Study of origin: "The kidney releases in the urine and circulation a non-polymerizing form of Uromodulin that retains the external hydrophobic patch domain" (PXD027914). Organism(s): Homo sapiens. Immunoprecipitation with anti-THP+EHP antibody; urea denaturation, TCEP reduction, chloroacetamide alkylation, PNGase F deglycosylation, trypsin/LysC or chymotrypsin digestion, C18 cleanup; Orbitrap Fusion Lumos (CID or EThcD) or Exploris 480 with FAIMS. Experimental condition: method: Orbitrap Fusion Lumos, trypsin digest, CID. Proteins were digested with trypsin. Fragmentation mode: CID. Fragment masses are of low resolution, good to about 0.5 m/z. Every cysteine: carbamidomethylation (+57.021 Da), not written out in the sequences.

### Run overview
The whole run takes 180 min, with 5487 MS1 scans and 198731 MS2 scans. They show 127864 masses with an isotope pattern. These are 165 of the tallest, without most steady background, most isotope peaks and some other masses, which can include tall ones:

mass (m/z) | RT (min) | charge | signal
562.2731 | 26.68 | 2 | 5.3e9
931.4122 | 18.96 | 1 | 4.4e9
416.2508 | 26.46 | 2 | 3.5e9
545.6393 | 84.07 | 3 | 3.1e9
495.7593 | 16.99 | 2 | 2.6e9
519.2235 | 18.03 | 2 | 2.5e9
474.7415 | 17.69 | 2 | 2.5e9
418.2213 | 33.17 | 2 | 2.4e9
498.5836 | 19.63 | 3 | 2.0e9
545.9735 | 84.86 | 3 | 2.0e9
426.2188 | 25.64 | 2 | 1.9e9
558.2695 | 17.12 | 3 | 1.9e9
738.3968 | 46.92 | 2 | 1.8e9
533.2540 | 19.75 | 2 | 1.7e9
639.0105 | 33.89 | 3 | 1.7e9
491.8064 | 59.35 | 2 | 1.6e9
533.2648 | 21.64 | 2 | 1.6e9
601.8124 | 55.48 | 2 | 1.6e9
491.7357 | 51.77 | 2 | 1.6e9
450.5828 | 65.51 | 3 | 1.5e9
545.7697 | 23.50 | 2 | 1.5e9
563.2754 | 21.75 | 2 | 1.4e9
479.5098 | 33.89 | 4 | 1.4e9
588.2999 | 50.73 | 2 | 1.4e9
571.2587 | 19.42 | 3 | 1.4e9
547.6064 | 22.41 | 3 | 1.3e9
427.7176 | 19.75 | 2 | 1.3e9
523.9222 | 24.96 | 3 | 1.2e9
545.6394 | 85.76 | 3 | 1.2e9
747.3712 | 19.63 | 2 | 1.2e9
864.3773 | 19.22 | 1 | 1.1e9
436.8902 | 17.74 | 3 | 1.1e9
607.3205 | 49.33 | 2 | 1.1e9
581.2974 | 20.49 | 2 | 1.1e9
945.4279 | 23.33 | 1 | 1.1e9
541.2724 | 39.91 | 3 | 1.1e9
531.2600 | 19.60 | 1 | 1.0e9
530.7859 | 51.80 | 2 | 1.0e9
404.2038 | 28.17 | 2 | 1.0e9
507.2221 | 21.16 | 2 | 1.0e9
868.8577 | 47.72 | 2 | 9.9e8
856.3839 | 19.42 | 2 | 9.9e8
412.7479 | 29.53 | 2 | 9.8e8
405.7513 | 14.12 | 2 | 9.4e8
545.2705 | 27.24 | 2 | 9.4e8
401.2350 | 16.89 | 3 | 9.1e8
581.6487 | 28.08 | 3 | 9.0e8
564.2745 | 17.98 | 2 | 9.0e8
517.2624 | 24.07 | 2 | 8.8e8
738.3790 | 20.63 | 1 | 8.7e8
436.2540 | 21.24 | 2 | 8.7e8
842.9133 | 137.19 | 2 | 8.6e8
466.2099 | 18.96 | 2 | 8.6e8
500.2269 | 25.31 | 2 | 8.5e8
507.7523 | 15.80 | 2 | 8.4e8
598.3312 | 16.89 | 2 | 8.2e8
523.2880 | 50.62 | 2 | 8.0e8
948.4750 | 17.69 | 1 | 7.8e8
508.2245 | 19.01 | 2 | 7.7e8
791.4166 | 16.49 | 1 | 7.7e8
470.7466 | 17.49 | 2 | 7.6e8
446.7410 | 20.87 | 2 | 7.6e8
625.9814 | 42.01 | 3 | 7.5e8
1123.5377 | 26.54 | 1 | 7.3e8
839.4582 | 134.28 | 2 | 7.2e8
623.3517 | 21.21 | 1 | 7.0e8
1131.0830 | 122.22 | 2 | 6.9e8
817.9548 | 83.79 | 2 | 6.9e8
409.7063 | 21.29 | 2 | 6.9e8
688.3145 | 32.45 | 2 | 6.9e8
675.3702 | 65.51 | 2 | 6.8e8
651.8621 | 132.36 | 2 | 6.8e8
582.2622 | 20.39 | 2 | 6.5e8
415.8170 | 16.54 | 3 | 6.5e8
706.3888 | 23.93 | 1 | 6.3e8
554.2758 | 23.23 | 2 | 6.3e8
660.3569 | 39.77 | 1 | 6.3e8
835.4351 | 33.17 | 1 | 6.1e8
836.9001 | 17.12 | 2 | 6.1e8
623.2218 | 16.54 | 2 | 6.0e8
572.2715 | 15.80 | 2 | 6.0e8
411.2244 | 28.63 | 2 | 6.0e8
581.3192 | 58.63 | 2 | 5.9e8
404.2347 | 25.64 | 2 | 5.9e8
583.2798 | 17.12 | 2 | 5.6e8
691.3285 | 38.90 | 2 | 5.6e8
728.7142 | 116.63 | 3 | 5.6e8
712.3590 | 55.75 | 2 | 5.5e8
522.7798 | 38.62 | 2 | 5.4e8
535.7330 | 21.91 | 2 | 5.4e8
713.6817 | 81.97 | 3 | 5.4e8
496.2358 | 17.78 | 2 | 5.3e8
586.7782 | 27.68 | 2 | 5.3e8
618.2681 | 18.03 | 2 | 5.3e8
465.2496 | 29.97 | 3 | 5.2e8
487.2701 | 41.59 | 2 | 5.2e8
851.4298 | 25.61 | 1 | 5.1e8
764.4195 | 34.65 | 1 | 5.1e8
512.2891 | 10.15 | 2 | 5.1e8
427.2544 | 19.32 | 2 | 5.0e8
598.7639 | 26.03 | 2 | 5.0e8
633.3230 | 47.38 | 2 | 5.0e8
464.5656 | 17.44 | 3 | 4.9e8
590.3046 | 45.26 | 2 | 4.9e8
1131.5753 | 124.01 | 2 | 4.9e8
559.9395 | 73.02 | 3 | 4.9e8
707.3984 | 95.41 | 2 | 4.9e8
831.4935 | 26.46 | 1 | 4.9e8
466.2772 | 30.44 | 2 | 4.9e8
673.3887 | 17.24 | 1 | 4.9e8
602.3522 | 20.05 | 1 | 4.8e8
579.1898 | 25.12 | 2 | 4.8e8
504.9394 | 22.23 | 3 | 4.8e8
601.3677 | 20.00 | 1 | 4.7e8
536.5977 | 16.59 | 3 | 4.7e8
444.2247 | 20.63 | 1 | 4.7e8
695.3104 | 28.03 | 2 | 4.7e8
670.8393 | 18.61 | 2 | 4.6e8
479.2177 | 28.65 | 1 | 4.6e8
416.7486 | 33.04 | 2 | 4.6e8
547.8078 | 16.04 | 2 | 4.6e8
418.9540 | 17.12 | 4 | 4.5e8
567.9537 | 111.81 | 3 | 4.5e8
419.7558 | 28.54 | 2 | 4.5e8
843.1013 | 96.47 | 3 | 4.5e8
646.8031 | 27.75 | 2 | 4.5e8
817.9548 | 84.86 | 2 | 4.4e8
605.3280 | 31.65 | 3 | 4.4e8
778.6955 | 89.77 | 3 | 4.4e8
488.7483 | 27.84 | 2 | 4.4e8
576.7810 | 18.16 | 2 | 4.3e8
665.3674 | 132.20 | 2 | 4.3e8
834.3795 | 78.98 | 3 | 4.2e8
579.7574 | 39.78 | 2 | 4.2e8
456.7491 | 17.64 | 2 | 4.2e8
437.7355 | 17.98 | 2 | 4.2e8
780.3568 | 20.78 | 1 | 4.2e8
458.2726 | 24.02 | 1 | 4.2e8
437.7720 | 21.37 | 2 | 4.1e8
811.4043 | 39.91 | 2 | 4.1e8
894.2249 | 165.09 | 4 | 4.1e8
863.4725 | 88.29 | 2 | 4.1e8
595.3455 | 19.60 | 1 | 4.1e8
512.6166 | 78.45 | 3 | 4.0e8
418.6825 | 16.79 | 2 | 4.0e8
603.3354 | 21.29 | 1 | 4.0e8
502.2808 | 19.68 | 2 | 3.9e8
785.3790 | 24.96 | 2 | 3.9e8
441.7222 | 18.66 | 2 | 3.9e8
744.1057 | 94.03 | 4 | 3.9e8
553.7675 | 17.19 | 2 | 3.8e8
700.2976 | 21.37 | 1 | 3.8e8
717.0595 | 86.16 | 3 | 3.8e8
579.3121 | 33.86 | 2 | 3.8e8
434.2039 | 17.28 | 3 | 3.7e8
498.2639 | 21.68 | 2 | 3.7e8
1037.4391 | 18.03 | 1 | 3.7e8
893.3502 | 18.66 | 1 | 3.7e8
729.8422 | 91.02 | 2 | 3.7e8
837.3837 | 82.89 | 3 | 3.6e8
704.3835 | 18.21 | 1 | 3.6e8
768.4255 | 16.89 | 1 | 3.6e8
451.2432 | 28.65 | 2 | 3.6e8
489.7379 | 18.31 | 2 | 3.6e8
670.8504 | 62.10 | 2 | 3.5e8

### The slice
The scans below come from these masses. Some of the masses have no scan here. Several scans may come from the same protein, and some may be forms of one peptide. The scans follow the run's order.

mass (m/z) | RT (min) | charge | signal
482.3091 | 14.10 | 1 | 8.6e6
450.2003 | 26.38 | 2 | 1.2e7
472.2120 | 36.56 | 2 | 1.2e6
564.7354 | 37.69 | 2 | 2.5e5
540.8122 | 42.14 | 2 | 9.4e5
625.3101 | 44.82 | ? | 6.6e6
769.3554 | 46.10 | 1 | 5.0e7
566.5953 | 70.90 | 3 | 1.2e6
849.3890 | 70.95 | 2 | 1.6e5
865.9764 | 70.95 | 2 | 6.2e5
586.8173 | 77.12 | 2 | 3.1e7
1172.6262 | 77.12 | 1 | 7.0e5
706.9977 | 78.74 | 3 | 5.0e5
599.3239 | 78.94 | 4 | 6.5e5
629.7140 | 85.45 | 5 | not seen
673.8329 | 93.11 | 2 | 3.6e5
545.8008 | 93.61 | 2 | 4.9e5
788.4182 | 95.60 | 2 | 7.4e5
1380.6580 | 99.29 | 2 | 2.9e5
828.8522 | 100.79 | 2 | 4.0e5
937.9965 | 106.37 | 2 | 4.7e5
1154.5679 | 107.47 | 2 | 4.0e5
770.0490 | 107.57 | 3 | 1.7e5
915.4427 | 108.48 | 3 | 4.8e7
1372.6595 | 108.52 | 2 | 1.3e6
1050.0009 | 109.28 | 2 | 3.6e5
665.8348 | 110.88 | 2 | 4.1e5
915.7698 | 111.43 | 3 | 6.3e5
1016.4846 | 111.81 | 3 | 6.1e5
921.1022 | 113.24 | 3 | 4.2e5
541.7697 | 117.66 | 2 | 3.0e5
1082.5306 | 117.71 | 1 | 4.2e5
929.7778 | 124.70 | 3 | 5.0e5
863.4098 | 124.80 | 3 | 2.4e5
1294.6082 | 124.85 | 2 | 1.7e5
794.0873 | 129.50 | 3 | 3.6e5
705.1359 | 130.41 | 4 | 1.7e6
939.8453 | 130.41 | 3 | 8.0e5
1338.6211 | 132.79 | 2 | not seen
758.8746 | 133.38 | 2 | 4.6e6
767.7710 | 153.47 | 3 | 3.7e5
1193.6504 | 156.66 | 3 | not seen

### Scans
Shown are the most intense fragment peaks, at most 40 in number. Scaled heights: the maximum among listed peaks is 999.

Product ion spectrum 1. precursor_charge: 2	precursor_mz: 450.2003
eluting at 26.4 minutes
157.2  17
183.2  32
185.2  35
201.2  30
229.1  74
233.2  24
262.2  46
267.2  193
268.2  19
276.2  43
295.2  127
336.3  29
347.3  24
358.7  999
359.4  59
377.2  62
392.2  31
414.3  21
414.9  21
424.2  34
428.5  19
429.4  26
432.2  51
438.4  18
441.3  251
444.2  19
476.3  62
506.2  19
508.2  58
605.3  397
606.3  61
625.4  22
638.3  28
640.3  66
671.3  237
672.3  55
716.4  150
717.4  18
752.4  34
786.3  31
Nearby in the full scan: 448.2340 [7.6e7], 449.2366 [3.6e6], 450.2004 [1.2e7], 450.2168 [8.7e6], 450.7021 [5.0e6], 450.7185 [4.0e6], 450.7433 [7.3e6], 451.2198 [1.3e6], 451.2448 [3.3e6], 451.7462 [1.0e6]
Peptide call: LDYMDSR
Estimated confidence: very strong, 99%
Protein: Lysosomal alpha-glucosidase (GAA, P10253)
Fragment matches:
ion	m/z
y1-H2O	157.2
a2	201.2
b2	229.1
y2	262.2
y5²⁺	336.3
y3	377.2
b3	392.2
precursor-H2O²⁺	441.3
y4	508.2
b5	638.3
y5	671.3
y5 isotope	672.3
y6	786.3

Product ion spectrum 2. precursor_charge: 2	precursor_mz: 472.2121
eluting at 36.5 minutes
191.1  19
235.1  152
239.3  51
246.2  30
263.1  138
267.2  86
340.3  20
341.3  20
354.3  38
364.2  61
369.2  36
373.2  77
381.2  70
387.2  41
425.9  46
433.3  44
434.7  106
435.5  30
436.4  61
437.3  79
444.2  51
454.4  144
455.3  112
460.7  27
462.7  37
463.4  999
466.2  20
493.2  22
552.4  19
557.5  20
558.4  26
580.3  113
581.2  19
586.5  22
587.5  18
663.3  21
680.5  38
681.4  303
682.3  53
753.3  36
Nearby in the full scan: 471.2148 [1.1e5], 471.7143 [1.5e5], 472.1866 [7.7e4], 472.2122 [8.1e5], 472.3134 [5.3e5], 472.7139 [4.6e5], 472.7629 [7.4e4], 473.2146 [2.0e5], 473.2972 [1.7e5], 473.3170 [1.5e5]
Peptide call: DFTFNKDG
Estimated confidence: very strong, 99%
Protein: Lysosomal alpha-glucosidase (GAA, P10253)
Fragment matches:
ion	m/z
y2	191.1
a2	235.1
b2	263.1
y6²⁺	341.3
b3	364.2
y4	433.3
b7²⁺	434.7
precursor-H2O²⁺	463.4
b4-H2O	493.2
y5	580.3
y5 isotope	581.2
y6-H2O	663.3
y6	681.4
y6 isotope	682.3
b6	753.3

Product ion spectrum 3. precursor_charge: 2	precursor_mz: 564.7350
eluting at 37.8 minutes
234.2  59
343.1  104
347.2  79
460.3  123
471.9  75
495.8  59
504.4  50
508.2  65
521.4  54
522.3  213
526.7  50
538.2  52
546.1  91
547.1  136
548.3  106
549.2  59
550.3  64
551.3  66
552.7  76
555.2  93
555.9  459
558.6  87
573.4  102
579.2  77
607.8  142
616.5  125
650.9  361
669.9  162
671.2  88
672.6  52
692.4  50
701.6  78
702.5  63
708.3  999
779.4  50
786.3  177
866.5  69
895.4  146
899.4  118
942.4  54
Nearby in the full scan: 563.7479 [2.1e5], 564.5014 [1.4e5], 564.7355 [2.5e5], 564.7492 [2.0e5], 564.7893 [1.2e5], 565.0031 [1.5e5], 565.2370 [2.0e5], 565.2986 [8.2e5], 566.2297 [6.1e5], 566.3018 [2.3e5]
Against scan 1, this peptide measures about 229.07 Da heavier. The peaks in common include that scan's y4, y5 and y6.
Peptide call: NDLDYMDSR
Estimated confidence: moderate, 80%
Could also be: something else (very weak, 20%)
Protein: Lysosomal alpha-glucosidase (GAA, P10253), if the peptide is right
Fragment matches:
ion	m/z
b3	343.1
y4	508.2
precursor-H2O²⁺	555.9
y5	671.2
y6	786.3
y7	899.4

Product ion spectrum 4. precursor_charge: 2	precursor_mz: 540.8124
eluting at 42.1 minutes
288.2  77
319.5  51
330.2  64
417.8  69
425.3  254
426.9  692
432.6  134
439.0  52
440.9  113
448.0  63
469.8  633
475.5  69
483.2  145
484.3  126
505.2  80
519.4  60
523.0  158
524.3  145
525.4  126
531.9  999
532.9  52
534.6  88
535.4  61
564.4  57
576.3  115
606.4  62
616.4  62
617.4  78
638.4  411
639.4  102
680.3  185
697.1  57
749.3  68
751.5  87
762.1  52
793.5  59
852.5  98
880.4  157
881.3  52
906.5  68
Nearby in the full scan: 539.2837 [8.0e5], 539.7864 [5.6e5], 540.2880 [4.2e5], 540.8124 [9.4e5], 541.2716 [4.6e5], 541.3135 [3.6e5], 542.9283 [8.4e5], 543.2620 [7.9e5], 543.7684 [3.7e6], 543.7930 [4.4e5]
Peptide call: LDTINVHLR
Estimated confidence: very strong, 99%
Protein: Lysosomal alpha-glucosidase (GAA, P10253)
Fragment matches:
ion	m/z
y2	288.2
b3	330.2
y3	425.3
y7²⁺	426.9
y4	524.3
precursor-H2O²⁺	531.9
y5	638.4
y6	751.5
b7	793.5
y7	852.5
b8	906.5

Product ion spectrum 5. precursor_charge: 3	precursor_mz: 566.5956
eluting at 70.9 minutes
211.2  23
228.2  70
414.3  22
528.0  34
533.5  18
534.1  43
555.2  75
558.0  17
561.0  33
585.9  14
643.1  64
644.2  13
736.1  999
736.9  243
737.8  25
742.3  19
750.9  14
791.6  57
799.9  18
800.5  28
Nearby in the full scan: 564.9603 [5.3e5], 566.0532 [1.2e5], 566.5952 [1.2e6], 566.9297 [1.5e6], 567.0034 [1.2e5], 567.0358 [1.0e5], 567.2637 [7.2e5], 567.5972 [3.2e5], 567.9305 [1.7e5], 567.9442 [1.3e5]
Peptide call: VQWNDLDYMDSRR
Estimated confidence: very strong, 99%
Protein: Lysosomal alpha-glucosidase (GAA, P10253)
Fragment matches:
ion	m/z
b2-NH3	211.2
b2	228.2
y10²⁺	643.1
y11²⁺	736.1

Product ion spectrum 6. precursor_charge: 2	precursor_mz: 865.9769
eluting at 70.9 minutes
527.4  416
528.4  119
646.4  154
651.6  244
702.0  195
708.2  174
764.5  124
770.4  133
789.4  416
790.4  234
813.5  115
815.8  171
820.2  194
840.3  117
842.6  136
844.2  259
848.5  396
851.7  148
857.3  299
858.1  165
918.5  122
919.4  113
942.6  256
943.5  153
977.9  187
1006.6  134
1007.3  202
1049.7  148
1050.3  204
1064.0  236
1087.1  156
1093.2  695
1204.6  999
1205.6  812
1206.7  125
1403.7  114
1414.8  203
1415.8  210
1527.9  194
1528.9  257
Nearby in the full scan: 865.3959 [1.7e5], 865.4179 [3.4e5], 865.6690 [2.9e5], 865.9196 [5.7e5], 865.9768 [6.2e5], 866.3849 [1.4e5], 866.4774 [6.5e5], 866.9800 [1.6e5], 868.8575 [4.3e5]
Peptide call: RGVFITN[Deamidated]ETGQPLIGK
Estimated confidence: moderate, 80%
Could also be: something else (very weak, 20%)
Protein: Lysosomal alpha-glucosidase (GAA, P10253), if the peptide is right
Fragment matches:
ion	m/z
y5	527.4
y5 isotope	528.4
a6	646.4
b12²⁺	651.6
b14²⁺	764.5
b7	789.4
b7 isotope	790.4
y8	813.5
precursor-H2O²⁺	857.3
b8	918.5
y9	942.6
y9 isotope	943.5
b11	1204.6
b11 isotope	1205.6
b13	1414.8
b13 isotope	1415.8
b14	1527.9

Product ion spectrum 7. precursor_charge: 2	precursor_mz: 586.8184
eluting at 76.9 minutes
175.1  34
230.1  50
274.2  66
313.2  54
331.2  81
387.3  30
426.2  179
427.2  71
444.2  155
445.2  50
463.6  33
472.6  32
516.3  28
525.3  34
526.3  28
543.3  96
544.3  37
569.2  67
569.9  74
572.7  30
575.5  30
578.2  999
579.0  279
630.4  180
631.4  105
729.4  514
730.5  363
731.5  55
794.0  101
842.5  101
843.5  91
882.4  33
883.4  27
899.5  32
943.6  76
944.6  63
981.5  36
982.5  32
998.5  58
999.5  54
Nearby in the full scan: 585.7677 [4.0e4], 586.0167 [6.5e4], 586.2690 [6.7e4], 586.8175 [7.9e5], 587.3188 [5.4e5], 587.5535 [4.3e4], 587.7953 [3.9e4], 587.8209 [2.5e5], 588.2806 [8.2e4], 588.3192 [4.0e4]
Peptide call: NN[Deamidated]TIVNELVR
Estimated confidence: strong, 85%
Could also be: N[Deamidated]NTIVNELVR (very weak, 15%)
Too few site-determining ions to place the modification firmly.
Protein: Lysosomal alpha-glucosidase (GAA, P10253)
Fragment matches (top candidate):
ion	m/z
y1	175.1
b2	230.1
y2	274.2
b3-H2O	313.2
b3	331.2
y3	387.3
b4-H2O	426.2
b4	444.2
b4 isotope	445.2
y4	516.3
b5-H2O	525.3
b5	543.3
b5 isotope	544.3
precursor-H2O²⁺	578.2
y5	630.4
y6	729.4
y7	842.5
b8-NH3	882.4
b8	899.5
y8	943.6
b9-NH3	981.5
b9	998.5

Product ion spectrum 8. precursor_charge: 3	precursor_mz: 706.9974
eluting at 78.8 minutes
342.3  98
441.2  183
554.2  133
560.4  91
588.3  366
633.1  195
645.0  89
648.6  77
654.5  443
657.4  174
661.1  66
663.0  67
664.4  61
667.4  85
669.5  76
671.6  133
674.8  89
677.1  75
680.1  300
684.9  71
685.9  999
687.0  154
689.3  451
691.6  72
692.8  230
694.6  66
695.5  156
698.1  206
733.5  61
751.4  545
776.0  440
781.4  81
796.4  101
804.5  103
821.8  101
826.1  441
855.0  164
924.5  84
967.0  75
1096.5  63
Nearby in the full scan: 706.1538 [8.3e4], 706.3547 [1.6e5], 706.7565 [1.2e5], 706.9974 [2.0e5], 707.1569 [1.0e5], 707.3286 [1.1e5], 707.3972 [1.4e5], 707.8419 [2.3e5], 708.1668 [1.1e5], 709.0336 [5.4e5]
Peptide call: [Carbamyl]-DGFRDFPAM[Oxidation]VQELHQGGR
Estimated confidence: very weak, 30%
Could also be: something else (moderate, 70%)
Protein: Lysosomal alpha-glucosidase (GAA, P10253), if the peptide is right
Fragment matches:
ion	m/z
y9³⁺	342.3
y5	554.2
y17³⁺	654.5
y12-H2O²⁺	661.1
y6	667.4
b6	781.4
y7	796.4
y8	924.5
b9	1096.5

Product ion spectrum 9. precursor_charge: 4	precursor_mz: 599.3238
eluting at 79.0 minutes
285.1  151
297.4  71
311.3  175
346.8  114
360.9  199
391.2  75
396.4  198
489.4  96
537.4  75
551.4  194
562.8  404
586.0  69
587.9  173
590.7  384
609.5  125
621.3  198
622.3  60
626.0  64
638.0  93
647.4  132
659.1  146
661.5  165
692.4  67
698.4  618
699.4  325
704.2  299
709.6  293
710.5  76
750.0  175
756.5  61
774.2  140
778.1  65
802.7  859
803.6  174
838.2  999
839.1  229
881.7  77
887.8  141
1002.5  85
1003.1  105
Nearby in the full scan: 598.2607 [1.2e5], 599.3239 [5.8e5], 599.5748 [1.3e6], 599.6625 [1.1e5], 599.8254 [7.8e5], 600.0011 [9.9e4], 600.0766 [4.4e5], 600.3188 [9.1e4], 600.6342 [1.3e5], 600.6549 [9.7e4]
Peptide call: FHQAHVAGETVARPLFLEFPK
Estimated confidence: very strong, 99%
Protein: Lysosomal alpha-glucosidase (GAA, P10253)
Fragment matches:
ion	m/z
b2	285.1
b5²⁺	311.3
b6²⁺	360.9
y3	391.2
b7²⁺	396.4
b9²⁺	489.4
y10²⁺	609.5
b5	621.3
b5 isotope	622.3
b17³⁺	626.0
y17³⁺	638.0
y11²⁺	659.1
y18³⁺	661.5
a6	692.4
y19³⁺	704.2
y12²⁺	709.6
y13²⁺	774.2
y14²⁺	802.7
y15²⁺	838.2
b16²⁺	881.7
y16²⁺	887.8
b18²⁺	1002.5

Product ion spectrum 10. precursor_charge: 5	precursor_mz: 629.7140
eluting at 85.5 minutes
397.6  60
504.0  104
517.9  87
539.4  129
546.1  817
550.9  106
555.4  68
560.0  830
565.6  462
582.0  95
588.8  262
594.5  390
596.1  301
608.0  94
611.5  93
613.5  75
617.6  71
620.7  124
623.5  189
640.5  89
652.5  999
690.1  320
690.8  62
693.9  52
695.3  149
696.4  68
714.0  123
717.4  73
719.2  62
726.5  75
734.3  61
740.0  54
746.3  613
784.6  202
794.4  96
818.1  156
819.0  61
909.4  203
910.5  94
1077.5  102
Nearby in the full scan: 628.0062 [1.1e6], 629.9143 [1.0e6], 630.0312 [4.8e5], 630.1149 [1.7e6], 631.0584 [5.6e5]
Peptide call: RYMMIVDPAISSSGPAGSYRPYDEGLRR
Estimated confidence: very strong, 99%
Protein: Lysosomal alpha-glucosidase (GAA, P10253)
Fragment matches:
ion	m/z
b6²⁺	397.6
b8²⁺	504.0
b9²⁺	539.4
y15³⁺	565.6
y16³⁺	594.5
b10²⁺	596.1
y17³⁺	623.5
y18³⁺	652.5
y19³⁺	690.1
b5	695.3
b5 isotope	696.4
y20³⁺ or b20³⁺	714.0
b13²⁺	726.5
y22³⁺	784.6
b6	794.4
b7	909.4
b7 isotope	910.5
b9	1077.5

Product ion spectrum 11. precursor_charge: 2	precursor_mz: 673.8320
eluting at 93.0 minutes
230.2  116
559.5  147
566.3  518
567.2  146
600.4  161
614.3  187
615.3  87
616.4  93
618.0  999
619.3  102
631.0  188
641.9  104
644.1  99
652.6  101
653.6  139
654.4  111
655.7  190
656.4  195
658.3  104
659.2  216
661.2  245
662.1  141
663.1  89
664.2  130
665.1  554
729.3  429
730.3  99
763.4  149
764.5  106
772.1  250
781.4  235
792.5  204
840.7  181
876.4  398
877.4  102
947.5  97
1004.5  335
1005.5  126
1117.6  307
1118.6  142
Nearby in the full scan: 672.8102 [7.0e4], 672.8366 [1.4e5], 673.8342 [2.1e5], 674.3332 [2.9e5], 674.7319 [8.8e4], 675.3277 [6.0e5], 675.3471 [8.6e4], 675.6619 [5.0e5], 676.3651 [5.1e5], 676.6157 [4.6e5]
Peptide call: TQLGAFYPFM[Oxidation]R
Estimated confidence: strong, 95%
Protein: Lysosomal alpha-glucosidase (GAA, P10253)
Fragment matches:
ion	m/z
b2	230.2
y9²⁺	559.5
y4	566.3
y4 isotope	567.2
b6-H2O	600.4
precursor-H2O²⁺	665.1
y5	729.3
y5 isotope	730.3
b7-H2O	763.4
b7	781.4
y6	876.4
y6 isotope	877.4
y7	947.5
y8	1004.5
y8 isotope	1005.5
y9	1117.6
y9 isotope	1118.6

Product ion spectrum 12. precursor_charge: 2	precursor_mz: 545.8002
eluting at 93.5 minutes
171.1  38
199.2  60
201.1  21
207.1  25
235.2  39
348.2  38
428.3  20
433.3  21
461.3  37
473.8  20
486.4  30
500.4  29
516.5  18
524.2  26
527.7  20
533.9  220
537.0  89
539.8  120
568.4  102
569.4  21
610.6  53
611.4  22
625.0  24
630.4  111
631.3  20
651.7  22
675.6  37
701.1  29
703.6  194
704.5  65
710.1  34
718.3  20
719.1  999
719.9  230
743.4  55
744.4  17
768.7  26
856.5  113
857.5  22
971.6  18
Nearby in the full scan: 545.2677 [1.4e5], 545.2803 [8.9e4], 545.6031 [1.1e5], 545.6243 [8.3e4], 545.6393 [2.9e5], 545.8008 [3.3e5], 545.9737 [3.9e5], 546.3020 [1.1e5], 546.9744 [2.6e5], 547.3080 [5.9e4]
Peptide call: YALLPHLYT
Estimated confidence: moderate, 70%
Could also be: something else (very weak, 30%)
Protein: Lysosomal alpha-glucosidase (GAA, P10253), if the peptide is right
Fragment matches:
ion	m/z
a2	207.1
b2	235.2
b3	348.2
a4	433.3
b4	461.3
precursor-H2O²⁺	537.0
y5	630.4
y5 isotope	631.3
y6	743.4
y6 isotope	744.4
y7	856.5
y7 isotope	857.5
b8	971.6

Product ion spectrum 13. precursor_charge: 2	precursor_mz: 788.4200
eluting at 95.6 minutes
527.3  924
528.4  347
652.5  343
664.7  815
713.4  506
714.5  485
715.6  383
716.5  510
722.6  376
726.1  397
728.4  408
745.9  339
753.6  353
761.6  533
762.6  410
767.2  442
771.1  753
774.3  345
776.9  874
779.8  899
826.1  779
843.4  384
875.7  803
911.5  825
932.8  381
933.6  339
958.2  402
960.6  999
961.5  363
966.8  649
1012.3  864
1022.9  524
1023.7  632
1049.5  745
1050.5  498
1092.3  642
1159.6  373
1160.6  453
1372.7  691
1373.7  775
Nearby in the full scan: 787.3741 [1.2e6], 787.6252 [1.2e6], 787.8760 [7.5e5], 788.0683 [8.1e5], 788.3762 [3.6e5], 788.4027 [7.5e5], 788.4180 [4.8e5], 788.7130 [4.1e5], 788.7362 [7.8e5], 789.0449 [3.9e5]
Peptide call: GVFITN[Deamidated]ETGQ[Deamidated]PLIGK
Estimated confidence: very weak, 30%
Could also be: something else (moderate, 70%)
Protein: Lysosomal alpha-glucosidase (GAA, P10253), if the peptide is right
Fragment matches:
ion	m/z
y5	527.3
y5 isotope	528.4
y7	713.4
precursor-H2O²⁺	779.8
b10	1049.5
b10 isotope	1050.5
y11	1159.6
b13	1372.7

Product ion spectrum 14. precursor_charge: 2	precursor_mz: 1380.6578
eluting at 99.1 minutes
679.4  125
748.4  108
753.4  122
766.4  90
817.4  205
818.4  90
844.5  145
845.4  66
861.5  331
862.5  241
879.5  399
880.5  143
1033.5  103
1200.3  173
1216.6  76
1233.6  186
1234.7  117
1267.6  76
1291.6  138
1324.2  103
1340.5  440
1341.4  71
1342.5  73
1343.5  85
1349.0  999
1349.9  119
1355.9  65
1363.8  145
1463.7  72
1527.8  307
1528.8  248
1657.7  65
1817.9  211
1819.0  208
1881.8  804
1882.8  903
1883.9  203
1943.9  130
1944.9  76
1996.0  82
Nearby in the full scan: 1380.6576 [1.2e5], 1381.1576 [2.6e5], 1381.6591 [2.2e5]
Peptide call: NHNSLLSLPQEPYSFSEPAQQAM[Oxidation]R
Estimated confidence: strong, 90%
Protein: Lysosomal alpha-glucosidase (GAA, P10253)
Fragment matches:
ion	m/z
b6	679.4
b7-H2O	748.4
b7	766.4
y7	817.4
y7 isotope	818.4
b8-H2O	861.5
b8	879.5
b8 isotope	880.5
y9	1033.5
b11-NH3	1216.6
b11	1233.6
b11 isotope	1234.7
y11	1267.6
y13	1527.8
y13 isotope	1528.8
y16	1881.8
y16 isotope	1882.8
b17	1943.9
b17 isotope	1944.9

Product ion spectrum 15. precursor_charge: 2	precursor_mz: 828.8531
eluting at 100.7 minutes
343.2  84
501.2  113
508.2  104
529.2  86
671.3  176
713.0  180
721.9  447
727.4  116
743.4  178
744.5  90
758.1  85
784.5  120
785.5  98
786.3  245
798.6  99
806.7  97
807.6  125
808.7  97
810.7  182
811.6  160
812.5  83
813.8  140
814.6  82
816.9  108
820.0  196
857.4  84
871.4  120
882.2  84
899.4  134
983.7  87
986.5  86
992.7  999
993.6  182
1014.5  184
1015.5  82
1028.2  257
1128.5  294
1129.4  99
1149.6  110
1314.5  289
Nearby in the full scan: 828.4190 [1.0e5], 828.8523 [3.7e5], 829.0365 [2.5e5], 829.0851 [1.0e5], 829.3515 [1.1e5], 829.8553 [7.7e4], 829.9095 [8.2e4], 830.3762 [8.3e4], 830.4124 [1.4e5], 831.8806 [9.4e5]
Compared with scan 1, this peptide measures about 757.31 Da heavier. Recurring here: scan 1's y4, y5 and y6. Shifted by that mass: scan 1's b2 to 986.5 (b8 here), b3 to 1149.6 (b9 here).
Peptide call: DVQWNDLDYMDSR
Estimated confidence: very strong, 99%
Protein: Lysosomal alpha-glucosidase (GAA, P10253)
Fragment matches:
ion	m/z
b3	343.2
a4	501.2
y4	508.2
b4	529.2
y5	671.3
y11²⁺	721.9
y6	786.3
precursor-H2O²⁺	820.0
b7	871.4
y7	899.4
b8	986.5
y8	1014.5
y8 isotope	1015.5
y9	1128.5
y9 isotope	1129.4
b9	1149.6
y10	1314.5

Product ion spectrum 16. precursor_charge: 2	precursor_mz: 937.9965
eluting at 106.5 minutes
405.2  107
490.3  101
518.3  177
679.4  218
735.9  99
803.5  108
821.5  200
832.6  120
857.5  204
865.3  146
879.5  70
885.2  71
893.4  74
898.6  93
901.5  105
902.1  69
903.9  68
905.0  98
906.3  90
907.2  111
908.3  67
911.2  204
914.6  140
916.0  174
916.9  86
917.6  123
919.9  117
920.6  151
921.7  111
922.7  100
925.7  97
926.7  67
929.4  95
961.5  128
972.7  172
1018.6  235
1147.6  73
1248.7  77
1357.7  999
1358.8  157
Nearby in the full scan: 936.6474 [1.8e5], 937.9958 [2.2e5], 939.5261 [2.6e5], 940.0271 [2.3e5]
Peptide call: AGYIIPLQ[Deamidated]GPGLTTTESR
Estimated confidence: strong, 90%
Protein: Lysosomal alpha-glucosidase (GAA, P10253)
Fragment matches:
ion	m/z
b4	405.2
a5	490.3
b5	518.3
y13²⁺	679.4
y14²⁺	735.9
b8	857.5
y17-H2O²⁺	893.4
b9	914.6
y9	961.5
y10	1018.6
y11	1147.6
y13	1357.7
y13 isotope	1358.8

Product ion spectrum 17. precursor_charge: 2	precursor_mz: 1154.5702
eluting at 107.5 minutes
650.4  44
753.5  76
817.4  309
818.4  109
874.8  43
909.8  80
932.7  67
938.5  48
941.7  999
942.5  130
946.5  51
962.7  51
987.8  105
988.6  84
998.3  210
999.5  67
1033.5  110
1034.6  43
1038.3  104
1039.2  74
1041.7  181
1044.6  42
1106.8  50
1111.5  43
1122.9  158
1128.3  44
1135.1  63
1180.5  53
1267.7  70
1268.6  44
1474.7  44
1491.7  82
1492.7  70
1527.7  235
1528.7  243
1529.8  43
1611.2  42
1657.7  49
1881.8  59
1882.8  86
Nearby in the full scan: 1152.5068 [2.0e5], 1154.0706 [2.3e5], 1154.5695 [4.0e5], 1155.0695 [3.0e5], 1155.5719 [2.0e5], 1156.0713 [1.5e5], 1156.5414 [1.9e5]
Against scan 14, this peptide measures about 452.18 Da lighter. Shared peaks include scan 14's y7, y9, y11, y13 and y16. Shifted by that mass: scan 14's b17 to 1491.7 (b13 here).
Peptide call: LLSLPQEPYSFSEPAQQAM[Oxidation]R
Estimated confidence: strong, 85%
Could also be: something else (very weak, 15%)
Protein: Lysosomal alpha-glucosidase (GAA, P10253)
Fragment matches:
ion	m/z
a7	753.5
y7	817.4
y7 isotope	818.4
y16²⁺	941.7
y8	946.5
y17²⁺	998.3
y9	1033.5
y9 isotope	1034.6
b9 or y18²⁺	1041.7
b10-NH3	1111.5
y10	1180.5
y11	1267.7
y11 isotope	1268.6
b13-NH3	1474.7
b13	1491.7
b13 isotope	1492.7
y13	1527.7
y13 isotope	1528.7
y16	1881.8

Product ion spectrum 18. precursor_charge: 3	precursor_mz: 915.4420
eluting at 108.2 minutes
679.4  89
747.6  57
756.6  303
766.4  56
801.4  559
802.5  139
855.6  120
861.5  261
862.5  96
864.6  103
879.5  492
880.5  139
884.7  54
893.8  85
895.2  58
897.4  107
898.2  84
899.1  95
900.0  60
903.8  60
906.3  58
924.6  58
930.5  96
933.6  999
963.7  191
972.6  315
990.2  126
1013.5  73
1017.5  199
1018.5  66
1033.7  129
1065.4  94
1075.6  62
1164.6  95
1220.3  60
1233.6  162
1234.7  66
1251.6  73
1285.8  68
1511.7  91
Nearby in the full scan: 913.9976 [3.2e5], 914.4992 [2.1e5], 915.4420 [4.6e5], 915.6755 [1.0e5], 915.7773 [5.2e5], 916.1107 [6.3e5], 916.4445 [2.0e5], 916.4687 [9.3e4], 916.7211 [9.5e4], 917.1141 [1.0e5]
Against scan 14, this peptide measures about 16.00 Da lighter. Shared peaks include that scan's b6, b7, b8 and b11. Shifted by that mass: scan 14's y7 to 801.4, y9 to 1017.5, y11 to 1251.6, y13 to 1511.7.
Peptide call: NHNSLLSLPQEPYSFSEPAQQAMR
Estimated confidence: very strong, 99%
Protein: Lysosomal alpha-glucosidase (GAA, P10253)
Fragment matches:
ion	m/z
b6	679.4
y13²⁺	756.6
b7	766.4
y7	801.4
y7 isotope	802.5
b15-H2O²⁺	855.6
b8-H2O	861.5
b15²⁺	864.6
b8	879.5
b8 isotope	880.5
b16-H2O²⁺	899.1
y16-H2O²⁺	924.6
y8	930.5
y16²⁺	933.6
b17-H2O²⁺	963.7
b17²⁺	972.6
y17²⁺	990.2
y9	1017.5
y9 isotope	1018.5
y18²⁺	1033.7
y10	1164.6
b22²⁺	1220.3
b11	1233.6
y11	1251.6
b23²⁺	1285.8
y13	1511.7

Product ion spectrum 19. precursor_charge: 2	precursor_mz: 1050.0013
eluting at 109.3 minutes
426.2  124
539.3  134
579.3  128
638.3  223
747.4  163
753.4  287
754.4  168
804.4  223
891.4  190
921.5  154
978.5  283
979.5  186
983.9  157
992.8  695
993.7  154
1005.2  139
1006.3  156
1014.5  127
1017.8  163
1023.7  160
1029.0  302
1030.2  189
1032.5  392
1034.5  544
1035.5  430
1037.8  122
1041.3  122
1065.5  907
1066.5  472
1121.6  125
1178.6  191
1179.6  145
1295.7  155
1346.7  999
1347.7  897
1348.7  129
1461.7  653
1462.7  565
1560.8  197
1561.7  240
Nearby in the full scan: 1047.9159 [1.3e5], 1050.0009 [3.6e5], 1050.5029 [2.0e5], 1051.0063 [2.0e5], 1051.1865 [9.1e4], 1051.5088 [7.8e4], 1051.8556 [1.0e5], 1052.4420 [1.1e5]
Peptide call: YMMIVDPAISSSGPAGSYRP
Estimated confidence: very strong, 99%
Protein: Lysosomal alpha-glucosidase (GAA, P10253)
Fragment matches:
ion	m/z
b3	426.2
b4	539.3
y5	579.3
b5	638.3
y7	747.4
b6	753.4
b6 isotope	754.4
y8	804.4
y9	891.4
b8	921.5
y10	978.5
y10 isotope	979.5
b19²⁺	992.8
b9	1034.5
b9 isotope	1035.5
precursor-H2O²⁺	1041.3
y11	1065.5
y11 isotope	1066.5
b10	1121.6
y12	1178.6
y12 isotope	1179.6
b12	1295.7
y14	1346.7
y14 isotope	1347.7
y15	1461.7
y15 isotope	1462.7
y16	1560.8

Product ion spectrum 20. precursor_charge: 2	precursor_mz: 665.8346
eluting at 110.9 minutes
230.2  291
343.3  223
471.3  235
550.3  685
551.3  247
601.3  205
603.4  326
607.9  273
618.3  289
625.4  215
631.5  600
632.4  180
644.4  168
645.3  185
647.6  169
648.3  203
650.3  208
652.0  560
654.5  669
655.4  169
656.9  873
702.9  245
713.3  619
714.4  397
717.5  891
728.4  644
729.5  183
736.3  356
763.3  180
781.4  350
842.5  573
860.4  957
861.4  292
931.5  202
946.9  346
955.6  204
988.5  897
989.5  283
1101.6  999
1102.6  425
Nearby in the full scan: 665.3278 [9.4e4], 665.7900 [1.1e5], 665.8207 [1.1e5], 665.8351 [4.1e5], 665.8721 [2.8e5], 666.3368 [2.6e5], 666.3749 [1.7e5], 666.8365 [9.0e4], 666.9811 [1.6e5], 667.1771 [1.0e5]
Against scan 11, the neutral mass is about 15.99 Da lighter. The peaks in common include scan 11's b2 and b7. Moved by the same mass: scan 11's y4 to 550.3, y5 to 713.3, y6 to 860.4, y7 to 931.5, y8 to 988.5.
Peptide call: TQLGAFYPFMR
Estimated confidence: very strong, 99%
Protein: Lysosomal alpha-glucosidase (GAA, P10253)
Fragment matches:
ion	m/z
b2	230.2
b3	343.3
b5	471.3
y4	550.3
y4 isotope	551.3
b6-NH3	601.3
b6	618.3
precursor-H2O²⁺	656.9
y5	713.3
b7-H2O	763.3
b7	781.4
y6	860.4
y7	931.5
y8	988.5
y8 isotope	989.5
y9	1101.6
y9 isotope	1102.6

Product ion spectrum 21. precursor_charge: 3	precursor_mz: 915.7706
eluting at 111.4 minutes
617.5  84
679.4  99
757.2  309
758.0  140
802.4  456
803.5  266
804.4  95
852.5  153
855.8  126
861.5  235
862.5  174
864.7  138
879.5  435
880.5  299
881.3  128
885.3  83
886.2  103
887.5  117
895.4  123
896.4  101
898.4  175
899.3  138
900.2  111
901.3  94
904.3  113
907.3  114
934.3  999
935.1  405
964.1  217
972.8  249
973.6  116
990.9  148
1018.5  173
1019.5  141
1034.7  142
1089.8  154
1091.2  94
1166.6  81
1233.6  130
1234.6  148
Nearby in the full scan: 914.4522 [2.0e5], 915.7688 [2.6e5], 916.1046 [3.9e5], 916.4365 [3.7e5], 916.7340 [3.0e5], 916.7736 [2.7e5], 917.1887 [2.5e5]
Peptide call: NHNSLLSLPQEPYSFSEPAQQ[Deamidated]AMR
Estimated confidence: weak, 45%
Could also be: NHNSLLSLPQEPYSFSEPAQ[Deamidated]QAMR (weak, 40%); something else (very weak, 15%)
Too few site-determining ions to place the modification firmly.
Protein: Lysosomal alpha-glucosidase (GAA, P10253)
Fragment matches (top candidate):
ion	m/z
b6	679.4
y13²⁺	757.2
y7	802.4
y7 isotope	803.5
b8-H2O	861.5
b15²⁺	864.7
b8	879.5
b8 isotope	880.5
y16²⁺	934.3
b17²⁺	972.8
y17²⁺	990.9
y9	1018.5
y9 isotope	1019.5
b11	1233.6
y11-H2O	1234.6

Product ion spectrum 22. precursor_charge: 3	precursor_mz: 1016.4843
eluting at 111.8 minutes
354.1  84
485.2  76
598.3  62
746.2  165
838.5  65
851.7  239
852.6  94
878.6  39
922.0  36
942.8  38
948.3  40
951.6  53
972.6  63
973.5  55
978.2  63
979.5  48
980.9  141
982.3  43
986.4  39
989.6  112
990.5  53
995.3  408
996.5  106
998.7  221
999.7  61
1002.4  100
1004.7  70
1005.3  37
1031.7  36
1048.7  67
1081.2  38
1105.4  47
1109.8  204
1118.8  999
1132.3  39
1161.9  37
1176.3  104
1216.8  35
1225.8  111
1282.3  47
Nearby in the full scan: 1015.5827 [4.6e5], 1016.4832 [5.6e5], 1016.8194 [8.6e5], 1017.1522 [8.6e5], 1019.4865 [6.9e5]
Peptide call: [Carbamyl]-YM[Oxidation]MIVDPAISSSGPAGSYRPYDEGLRR
Estimated confidence: very weak, 30%
Could also be: [Carbamyl]-YMM[Oxidation]IVDPAISSSGPAGSYRPYDEGLRR (very weak, 10%); something else (weak, 60%)
Too few site-determining ions to place the modification firmly.
Protein: Lysosomal alpha-glucosidase (GAA, P10253), if the peptide is right
Fragment matches (top candidate):
ion	m/z
b2	354.1
b3	485.2
b4	598.3
y21³⁺ or b14-H2O²⁺	746.2
y15-H2O²⁺	838.5
y18²⁺	978.2
y21-H2O²⁺	1109.8
y21²⁺	1118.8
y22²⁺	1176.3
y23-H2O²⁺	1216.8
y23²⁺	1225.8
y24²⁺	1282.3

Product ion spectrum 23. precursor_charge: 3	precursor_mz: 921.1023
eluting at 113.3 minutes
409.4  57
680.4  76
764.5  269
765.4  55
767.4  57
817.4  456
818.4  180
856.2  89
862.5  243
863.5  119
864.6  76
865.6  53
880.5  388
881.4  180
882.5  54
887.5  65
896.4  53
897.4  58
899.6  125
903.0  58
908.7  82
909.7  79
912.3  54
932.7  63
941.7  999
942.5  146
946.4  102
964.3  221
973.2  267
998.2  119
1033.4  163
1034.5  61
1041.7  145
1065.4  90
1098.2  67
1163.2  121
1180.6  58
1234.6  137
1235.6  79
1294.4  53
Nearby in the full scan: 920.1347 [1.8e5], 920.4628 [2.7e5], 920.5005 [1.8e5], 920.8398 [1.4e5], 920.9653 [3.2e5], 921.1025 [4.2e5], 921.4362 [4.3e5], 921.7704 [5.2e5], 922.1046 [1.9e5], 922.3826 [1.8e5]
Peptide call: NHN[Deamidated]SLLSLPQEPYSFSEPAQQAM[Oxidation]R
Estimated confidence: weak, 45%
Could also be: N[Deamidated]HNSLLSLPQEPYSFSEPAQQAM[Oxidation]R (weak, 40%); something else (very weak, 15%)
Too few site-determining ions to place the modification firmly.
Protein: Lysosomal alpha-glucosidase (GAA, P10253)
Fragment matches (top candidate):
ion	m/z
y7²⁺	409.4
b6	680.4
y13²⁺	764.5
b7	767.4
y7	817.4
y7 isotope	818.4
b15-H2O²⁺	856.2
b8-H2O	862.5
b8	880.5
b8 isotope	881.4
b16-H2O²⁺	899.6
b16²⁺	908.7
y16²⁺	941.7
y8	946.4
b17-H2O²⁺ or b17-NH3²⁺	964.3
b17²⁺	973.2
y17²⁺	998.2
y9	1033.4
y9 isotope	1034.5
y18²⁺	1041.7
y19²⁺	1098.2
y10	1180.6
b11	1234.6
b11 isotope	1235.6

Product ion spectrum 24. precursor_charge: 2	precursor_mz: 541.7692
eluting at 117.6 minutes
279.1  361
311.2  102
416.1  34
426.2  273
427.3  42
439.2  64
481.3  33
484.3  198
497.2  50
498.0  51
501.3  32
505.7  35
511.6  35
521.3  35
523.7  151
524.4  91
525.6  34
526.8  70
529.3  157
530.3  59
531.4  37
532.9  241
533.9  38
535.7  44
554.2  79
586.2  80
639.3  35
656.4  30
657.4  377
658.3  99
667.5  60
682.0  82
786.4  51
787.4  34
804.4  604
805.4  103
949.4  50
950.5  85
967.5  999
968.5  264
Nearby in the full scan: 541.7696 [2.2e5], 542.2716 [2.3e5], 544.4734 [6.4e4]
Peptide call: WTQLGAFYP
Estimated confidence: very strong, 99%
Protein: Lysosomal alpha-glucosidase (GAA, P10253)
Fragment matches:
ion	m/z
y2	279.1
b3	416.1
y3	426.2
y3 isotope	427.3
y4	497.2
a4	501.3
b4	529.3
b4 isotope	530.3
precursor-H2O²⁺	532.9
y5	554.2
b5	586.2
b6-H2O	639.3
b6	657.4
b6 isotope	658.3
y6	667.5
b7-H2O	786.4
b7	804.4
b7 isotope	805.4
b8-H2O	949.4
b8-NH3	950.5
b8	967.5
b8 isotope	968.5

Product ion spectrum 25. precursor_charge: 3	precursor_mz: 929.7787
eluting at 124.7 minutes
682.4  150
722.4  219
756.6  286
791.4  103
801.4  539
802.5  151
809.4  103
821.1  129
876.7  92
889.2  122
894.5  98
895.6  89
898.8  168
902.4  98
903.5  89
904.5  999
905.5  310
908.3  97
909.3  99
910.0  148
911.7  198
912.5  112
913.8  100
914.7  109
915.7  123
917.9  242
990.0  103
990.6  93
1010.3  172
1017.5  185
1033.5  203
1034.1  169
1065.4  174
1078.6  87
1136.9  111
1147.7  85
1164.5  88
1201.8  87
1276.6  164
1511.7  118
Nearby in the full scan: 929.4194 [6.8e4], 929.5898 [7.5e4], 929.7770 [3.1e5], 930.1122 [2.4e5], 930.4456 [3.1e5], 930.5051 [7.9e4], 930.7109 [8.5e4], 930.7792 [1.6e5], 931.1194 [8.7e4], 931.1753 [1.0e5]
Peptide call: [Carbamyl]-NHNSLLSLPQEPYSFSEPAQQAMR
Estimated confidence: very weak, 35%
Could also be: something else (moderate, 65%)
Protein: Lysosomal alpha-glucosidase (GAA, P10253), if the peptide is right
Fragment matches:
ion	m/z
b6	722.4
y13²⁺	756.6
b7-H2O	791.4
y7	801.4
y7 isotope	802.5
b7	809.4
y14²⁺	821.1
a8	894.5
b8-H2O	904.5
b8-H2O isotope	905.5
y17²⁺	990.0
y9	1017.5
y18²⁺ or b18-H2O²⁺	1033.5
b10	1147.7
y10	1164.5
b11	1276.6
y13	1511.7

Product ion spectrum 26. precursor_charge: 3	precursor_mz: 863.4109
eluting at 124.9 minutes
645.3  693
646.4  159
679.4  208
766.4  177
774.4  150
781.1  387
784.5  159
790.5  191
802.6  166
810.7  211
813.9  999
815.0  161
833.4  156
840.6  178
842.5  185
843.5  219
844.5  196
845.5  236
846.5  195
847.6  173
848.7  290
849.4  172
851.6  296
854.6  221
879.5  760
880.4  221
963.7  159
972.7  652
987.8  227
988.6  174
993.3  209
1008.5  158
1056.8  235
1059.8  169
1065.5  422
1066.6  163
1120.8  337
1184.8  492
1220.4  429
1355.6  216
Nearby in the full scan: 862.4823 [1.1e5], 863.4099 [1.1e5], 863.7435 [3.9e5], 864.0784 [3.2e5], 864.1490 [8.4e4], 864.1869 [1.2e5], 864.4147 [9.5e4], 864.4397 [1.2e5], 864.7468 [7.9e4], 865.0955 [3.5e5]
Against scan 18, this peptide measures about 156.09 Da lighter. Shared peaks include scan 18's b6, b7, b8, b17²⁺ and b22²⁺. Shifted by that mass: that scan's y7 to 645.3 (y6 here), y8 to 774.4 (y7 here), y10 to 1008.5 (y9 here), y13 to 1355.6 (y12 here).
Peptide call: NHNSLLSLPQEPYSFSEPAQQAM
Estimated confidence: very strong, 99%
Protein: Lysosomal alpha-glucosidase (GAA, P10253)
Fragment matches:
ion	m/z
y6	645.3
y6 isotope	646.4
b6	679.4
b7	766.4
y7	774.4
b8	879.5
b8 isotope	880.4
b17²⁺	972.7
y9	1008.5
b19²⁺	1056.8
b20²⁺	1120.8
b21²⁺	1184.8
b22²⁺	1220.4
y12	1355.6

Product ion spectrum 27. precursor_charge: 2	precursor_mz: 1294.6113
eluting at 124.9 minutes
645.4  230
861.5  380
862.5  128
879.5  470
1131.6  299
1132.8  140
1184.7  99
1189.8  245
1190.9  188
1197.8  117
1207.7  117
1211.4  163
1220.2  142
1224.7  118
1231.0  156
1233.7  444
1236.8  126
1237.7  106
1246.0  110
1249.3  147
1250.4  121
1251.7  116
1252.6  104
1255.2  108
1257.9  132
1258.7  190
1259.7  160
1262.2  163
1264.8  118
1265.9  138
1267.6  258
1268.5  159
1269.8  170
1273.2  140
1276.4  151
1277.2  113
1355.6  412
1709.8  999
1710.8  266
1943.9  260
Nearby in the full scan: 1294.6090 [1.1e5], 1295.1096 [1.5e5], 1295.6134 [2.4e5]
Same neutral mass as scan 26, in a different charge state and at about the same time. Recurring here: scan 26's b8, b21²⁺, b22²⁺, y6 and y12.
Peptide call: NHNSLLSLPQEPYSFSEPAQQAM
Estimated confidence: strong, 90%
Protein: Lysosomal alpha-glucosidase (GAA, P10253)
Fragment matches:
ion	m/z
y6	645.4
y8 or b8-H2O	861.5
b8	879.5
b21²⁺	1184.7
b22²⁺	1220.2
b11	1233.7
y11	1258.7
y11 isotope	1259.7
y12	1355.6
y15	1709.8
y15 isotope	1710.8
b17	1943.9

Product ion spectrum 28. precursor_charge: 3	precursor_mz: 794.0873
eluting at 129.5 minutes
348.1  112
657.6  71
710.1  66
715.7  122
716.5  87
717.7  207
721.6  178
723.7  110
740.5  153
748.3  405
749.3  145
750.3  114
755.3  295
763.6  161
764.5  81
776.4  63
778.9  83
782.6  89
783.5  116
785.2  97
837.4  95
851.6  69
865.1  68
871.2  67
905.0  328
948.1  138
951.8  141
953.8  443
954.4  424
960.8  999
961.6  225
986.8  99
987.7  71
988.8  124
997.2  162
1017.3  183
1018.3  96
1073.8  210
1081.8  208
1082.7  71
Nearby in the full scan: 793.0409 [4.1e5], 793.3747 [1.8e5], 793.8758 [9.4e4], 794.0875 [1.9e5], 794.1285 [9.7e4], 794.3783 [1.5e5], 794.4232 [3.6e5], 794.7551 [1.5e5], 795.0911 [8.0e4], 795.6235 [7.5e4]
Peptide call: YALLPHLYTLFHQAHVAGETV
Estimated confidence: moderate, 70%
Could also be: something else (very weak, 30%)
Protein: Lysosomal alpha-glucosidase (GAA, P10253), if the peptide is right
Fragment matches:
ion	m/z
y3 or b3	348.1
y19-H2O³⁺	710.1
b19³⁺	721.6
b20³⁺	755.3
y8	783.5
y17²⁺	960.8
b17²⁺	988.8
y18²⁺ or b18²⁺	1017.3
y19²⁺	1073.8
b19²⁺	1081.8

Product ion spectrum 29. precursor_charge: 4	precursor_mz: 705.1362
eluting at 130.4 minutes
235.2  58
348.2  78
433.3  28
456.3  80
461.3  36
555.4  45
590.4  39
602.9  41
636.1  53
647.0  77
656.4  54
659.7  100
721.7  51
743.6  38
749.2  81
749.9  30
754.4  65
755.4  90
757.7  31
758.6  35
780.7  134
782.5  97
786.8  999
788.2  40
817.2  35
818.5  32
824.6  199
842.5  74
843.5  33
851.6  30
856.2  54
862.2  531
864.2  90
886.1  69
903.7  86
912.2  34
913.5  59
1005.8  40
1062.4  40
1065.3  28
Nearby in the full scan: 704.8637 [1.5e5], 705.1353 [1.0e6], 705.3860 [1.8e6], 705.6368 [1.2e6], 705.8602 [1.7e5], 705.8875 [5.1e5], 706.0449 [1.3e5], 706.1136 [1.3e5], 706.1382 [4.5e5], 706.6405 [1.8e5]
Peptide call: YALLPHLYTLFHQAHVAGETVARPL
Estimated confidence: very strong, 99%
Protein: Lysosomal alpha-glucosidase (GAA, P10253)
Fragment matches:
ion	m/z
b2	235.2
b3	348.2
a4	433.3
y4	456.3
b4	461.3
y5	555.4
y6	656.4
b17³⁺	659.7
y14²⁺	743.6
b20³⁺	755.4
y21-H2O³⁺ or y21-NH3³⁺	780.7
y21³⁺	786.8
y15²⁺	817.2
y8-H2O or y22³⁺	824.6
y8	842.5
y8 isotope	843.5
y23³⁺	862.2
b23³⁺	864.2
b15²⁺	903.7
y9	913.5
y18²⁺	1005.8

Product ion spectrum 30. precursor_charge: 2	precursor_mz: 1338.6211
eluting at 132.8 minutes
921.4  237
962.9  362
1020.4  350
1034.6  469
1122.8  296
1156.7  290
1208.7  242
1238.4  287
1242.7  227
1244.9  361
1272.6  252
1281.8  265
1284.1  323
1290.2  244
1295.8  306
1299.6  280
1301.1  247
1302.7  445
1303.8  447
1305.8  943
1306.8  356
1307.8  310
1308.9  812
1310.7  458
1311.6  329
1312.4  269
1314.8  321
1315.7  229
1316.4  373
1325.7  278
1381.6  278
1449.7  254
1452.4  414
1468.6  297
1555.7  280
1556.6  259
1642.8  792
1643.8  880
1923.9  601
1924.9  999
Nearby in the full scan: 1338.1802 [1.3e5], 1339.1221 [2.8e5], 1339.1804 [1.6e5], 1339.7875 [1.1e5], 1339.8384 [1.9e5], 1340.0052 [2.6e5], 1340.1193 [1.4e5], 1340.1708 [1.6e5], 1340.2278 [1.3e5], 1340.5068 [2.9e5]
Relative to scan 19, the neutral mass is about 577.24 Da heavier. Shared peaks include that scan's b8, b9 and b12. Shifted by that mass: scan 19's y5 to 1156.7 (y10 here), y8 to 1381.6 (y13 here), y9 to 1468.6 (y14 here), y10 to 1555.7 (y15 here), y11 to 1642.8 (y16 here).
Peptide call: YMMIVDPAISSSGPAGSYRPYDEGL
Estimated confidence: very strong, 99%
Protein: Lysosomal alpha-glucosidase (GAA, P10253)
Fragment matches:
ion	m/z
b8	921.4
y19²⁺	962.9
y20²⁺	1020.4
b9	1034.6
b21²⁺	1122.8
y10	1156.7
b11	1208.7
b23²⁺	1244.9
b12	1295.8
y13	1381.6
b14	1449.7
y14	1468.6
y15	1555.7
y15 isotope	1556.6
y16	1642.8
y16 isotope	1643.8
y19	1923.9

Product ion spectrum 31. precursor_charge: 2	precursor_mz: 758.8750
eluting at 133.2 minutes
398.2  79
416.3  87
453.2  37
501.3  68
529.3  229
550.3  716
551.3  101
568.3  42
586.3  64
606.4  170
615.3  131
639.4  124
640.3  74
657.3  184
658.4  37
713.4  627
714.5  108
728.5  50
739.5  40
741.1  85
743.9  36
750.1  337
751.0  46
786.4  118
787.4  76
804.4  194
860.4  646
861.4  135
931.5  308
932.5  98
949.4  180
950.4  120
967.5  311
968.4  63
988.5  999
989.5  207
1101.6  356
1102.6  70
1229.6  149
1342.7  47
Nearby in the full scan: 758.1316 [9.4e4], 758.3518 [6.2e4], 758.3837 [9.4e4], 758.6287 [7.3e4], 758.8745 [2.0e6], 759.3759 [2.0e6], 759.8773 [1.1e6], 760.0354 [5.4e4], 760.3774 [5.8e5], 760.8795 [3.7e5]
Relative to scan 20, the neutral mass is about 186.08 Da heavier. Recurring here: scan 20's y4, y5, y6, y7, y8 and y9. Moved by the same mass: scan 20's b2 to 416.3 (b3 here), b3 to 529.3 (b4 here), b5 to 657.3 (b6 here), b6 to 804.4 (b7 here), b7 to 967.5 (b8 here).
Peptide call: WTQLGAFYPFMR
Estimated confidence: very strong, 99%
Protein: Lysosomal alpha-glucosidase (GAA, P10253)
Fragment matches:
ion	m/z
b3-H2O	398.2
b3	416.3
y3	453.2
a4	501.3
b4	529.3
y4	550.3
b5-H2O	568.3
b5	586.3
y10²⁺	615.3
b6-H2O	639.4
b6	657.3
b6 isotope	658.4
y5	713.4
y5 isotope	714.5
precursor-H2O²⁺	750.1
b7-H2O	786.4
b7	804.4
y6	860.4
y6 isotope	861.4
y7	931.5
y7 isotope	932.5
b8-H2O	949.4
b8-H2O isotope	950.4
b8	967.5
b8 isotope	968.4
y8	988.5
y8 isotope	989.5
y9	1101.6
y9 isotope	1102.6
y10	1229.6
b11	1342.7

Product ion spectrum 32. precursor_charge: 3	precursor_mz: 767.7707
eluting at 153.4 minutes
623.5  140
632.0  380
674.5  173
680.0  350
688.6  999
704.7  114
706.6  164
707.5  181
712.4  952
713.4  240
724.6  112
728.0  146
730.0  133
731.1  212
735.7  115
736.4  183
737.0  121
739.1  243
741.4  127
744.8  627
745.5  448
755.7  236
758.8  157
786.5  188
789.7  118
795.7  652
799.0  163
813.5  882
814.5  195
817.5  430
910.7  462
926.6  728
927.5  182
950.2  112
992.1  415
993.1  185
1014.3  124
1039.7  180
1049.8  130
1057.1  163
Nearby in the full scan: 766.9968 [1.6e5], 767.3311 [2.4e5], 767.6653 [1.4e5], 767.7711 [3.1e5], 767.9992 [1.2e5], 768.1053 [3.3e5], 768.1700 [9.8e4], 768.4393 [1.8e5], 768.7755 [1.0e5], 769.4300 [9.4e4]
Peptide call: VDHQLLWGEALLITPVLQAGK
Estimated confidence: strong, 90%
Protein: Lysosomal alpha-glucosidase (GAA, P10253)
Fragment matches:
ion	m/z
b11²⁺	632.0
b12²⁺	688.6
y7	712.4
y7 isotope	713.4
b13²⁺	744.8
b14²⁺	795.7
y8	813.5
y8 isotope	814.5
y9	926.6
y9 isotope	927.5
b17²⁺	950.2
b18²⁺	1014.3
y10	1039.7
b19²⁺	1049.8

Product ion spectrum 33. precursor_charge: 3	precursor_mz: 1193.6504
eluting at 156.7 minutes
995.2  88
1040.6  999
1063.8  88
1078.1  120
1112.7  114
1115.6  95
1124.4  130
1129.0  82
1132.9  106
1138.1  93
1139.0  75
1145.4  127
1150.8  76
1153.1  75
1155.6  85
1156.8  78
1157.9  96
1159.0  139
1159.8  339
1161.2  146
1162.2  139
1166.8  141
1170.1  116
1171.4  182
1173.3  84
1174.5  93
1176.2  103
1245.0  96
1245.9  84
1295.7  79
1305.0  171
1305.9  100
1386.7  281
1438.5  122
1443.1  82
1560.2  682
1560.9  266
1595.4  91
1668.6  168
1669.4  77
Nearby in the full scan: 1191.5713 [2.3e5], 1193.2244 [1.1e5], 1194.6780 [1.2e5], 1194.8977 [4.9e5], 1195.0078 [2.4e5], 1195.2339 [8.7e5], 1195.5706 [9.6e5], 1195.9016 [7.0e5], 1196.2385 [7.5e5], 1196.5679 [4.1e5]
Relative to scan 29, this peptide measures about 761.41 Da heavier. Shifted by that mass, divided by the ion's charge: that scan's y14²⁺ to 1124.4 (y20²⁺ here), y18²⁺ to 1386.7 (y24²⁺ here), y21³⁺ to 1040.6 (y27³⁺ here).
Peptide call: YALLPHLYTLFHQAHVAGETVARPLFLEFPK
Estimated confidence: weak, 60%
Could also be: something else (weak, 40%)
Protein: Lysosomal alpha-glucosidase (GAA, P10253), if the peptide is right
Fragment matches:
ion	m/z
y27³⁺	1040.6
b28³⁺	1063.8
y28³⁺	1078.1
b29³⁺	1112.7
y20²⁺	1124.4
y23²⁺	1305.0
y24²⁺	1386.7
y25²⁺	1443.1
y27²⁺	1560.2
b29²⁺	1668.6

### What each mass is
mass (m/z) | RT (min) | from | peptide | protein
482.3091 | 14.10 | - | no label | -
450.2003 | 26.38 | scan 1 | LDYMDSR | GAA
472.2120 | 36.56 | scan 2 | DFTFNKDG | GAA
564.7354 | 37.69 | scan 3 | NDLDYMDSR (uncertain) | GAA, if the peptide is right
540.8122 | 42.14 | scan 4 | LDTINVHLR | GAA
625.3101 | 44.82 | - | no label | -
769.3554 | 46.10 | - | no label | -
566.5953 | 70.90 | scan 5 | VQWNDLDYMDSRR | GAA
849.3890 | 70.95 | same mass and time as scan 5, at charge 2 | VQWNDLDYMDSRR | GAA
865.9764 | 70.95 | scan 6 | RGVFITN[Deamidated]ETGQPLIGK (uncertain) | GAA, if the peptide is right
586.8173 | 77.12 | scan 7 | NN[Deamidated]TIVNELVR (site uncertain) | GAA
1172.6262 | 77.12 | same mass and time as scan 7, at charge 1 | NN[Deamidated]TIVNELVR (site uncertain) | GAA
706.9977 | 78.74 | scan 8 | [Carbamyl]-DGFRDFPAM[Oxidation]VQELHQGGR (only a guess) | GAA, if the peptide is right
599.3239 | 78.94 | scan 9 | FHQAHVAGETVARPLFLEFPK | GAA
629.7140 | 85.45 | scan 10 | RYMMIVDPAISSSGPAGSYRPYDEGLRR | GAA
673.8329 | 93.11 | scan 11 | TQLGAFYPFM[Oxidation]R | GAA
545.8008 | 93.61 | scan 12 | YALLPHLYT (uncertain) | GAA, if the peptide is right
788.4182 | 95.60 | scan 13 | GVFITN[Deamidated]ETGQ[Deamidated]PLIGK (only a guess) | GAA, if the peptide is right
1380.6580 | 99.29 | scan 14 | NHNSLLSLPQEPYSFSEPAQQAM[Oxidation]R | GAA
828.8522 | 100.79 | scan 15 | DVQWNDLDYMDSR | GAA
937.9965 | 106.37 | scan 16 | AGYIIPLQ[Deamidated]GPGLTTTESR | GAA
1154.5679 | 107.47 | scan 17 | LLSLPQEPYSFSEPAQQAM[Oxidation]R | GAA
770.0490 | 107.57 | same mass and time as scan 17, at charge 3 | LLSLPQEPYSFSEPAQQAM[Oxidation]R | GAA
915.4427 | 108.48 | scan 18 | NHNSLLSLPQEPYSFSEPAQQAMR | GAA
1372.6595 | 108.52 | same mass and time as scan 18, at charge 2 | NHNSLLSLPQEPYSFSEPAQQAMR | GAA
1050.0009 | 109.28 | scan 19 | YMMIVDPAISSSGPAGSYRP | GAA
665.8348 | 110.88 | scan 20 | TQLGAFYPFMR | GAA
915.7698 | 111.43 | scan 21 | NHNSLLSLPQEPYSFSEPAQQ[Deamidated]AMR (site uncertain) | GAA
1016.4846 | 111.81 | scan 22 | [Carbamyl]-YM[Oxidation]MIVDPAISSSGPAGSYRPYDEGLRR (only a guess) | GAA, if the peptide is right
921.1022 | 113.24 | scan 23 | NHN[Deamidated]SLLSLPQEPYSFSEPAQQAM[Oxidation]R (site uncertain) | GAA
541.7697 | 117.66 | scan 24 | WTQLGAFYP | GAA
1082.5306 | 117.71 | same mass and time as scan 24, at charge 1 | WTQLGAFYP | GAA
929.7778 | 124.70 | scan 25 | [Carbamyl]-NHNSLLSLPQEPYSFSEPAQQAMR (only a guess) | GAA, if the peptide is right
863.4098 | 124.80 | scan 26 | NHNSLLSLPQEPYSFSEPAQQAM | GAA
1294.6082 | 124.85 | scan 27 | NHNSLLSLPQEPYSFSEPAQQAM | GAA
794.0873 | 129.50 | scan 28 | YALLPHLYTLFHQAHVAGETV (uncertain) | GAA, if the peptide is right
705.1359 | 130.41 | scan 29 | YALLPHLYTLFHQAHVAGETVARPL | GAA
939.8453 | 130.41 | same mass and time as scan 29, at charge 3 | YALLPHLYTLFHQAHVAGETVARPL | GAA
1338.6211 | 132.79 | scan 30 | YMMIVDPAISSSGPAGSYRPYDEGL | GAA
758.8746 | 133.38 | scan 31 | WTQLGAFYPFMR | GAA
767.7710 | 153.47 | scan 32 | VDHQLLWGEALLITPVLQAGK | GAA
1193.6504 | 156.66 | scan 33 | YALLPHLYTLFHQAHVAGETVARPLFLEFPK (uncertain) | GAA, if the peptide is right

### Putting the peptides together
- Scans 1, 2, 4, 5, 7, 9, 10, 11, 14, 15, 16, 17, 18, 19, 20, 21, 23, 24, 26, 27, 29, 30, 31 and 32: 19 peptides of Lysosomal alpha-glucosidase (GAA, P10253). These scans cover residues 399-420, 437-464, 661-696, 703-733, 740-760, 811-837 and 882-891 of its 952 residues. Scans 3, 6, 8, 12, 13, 22, 25, 28 and 33 may belong here too.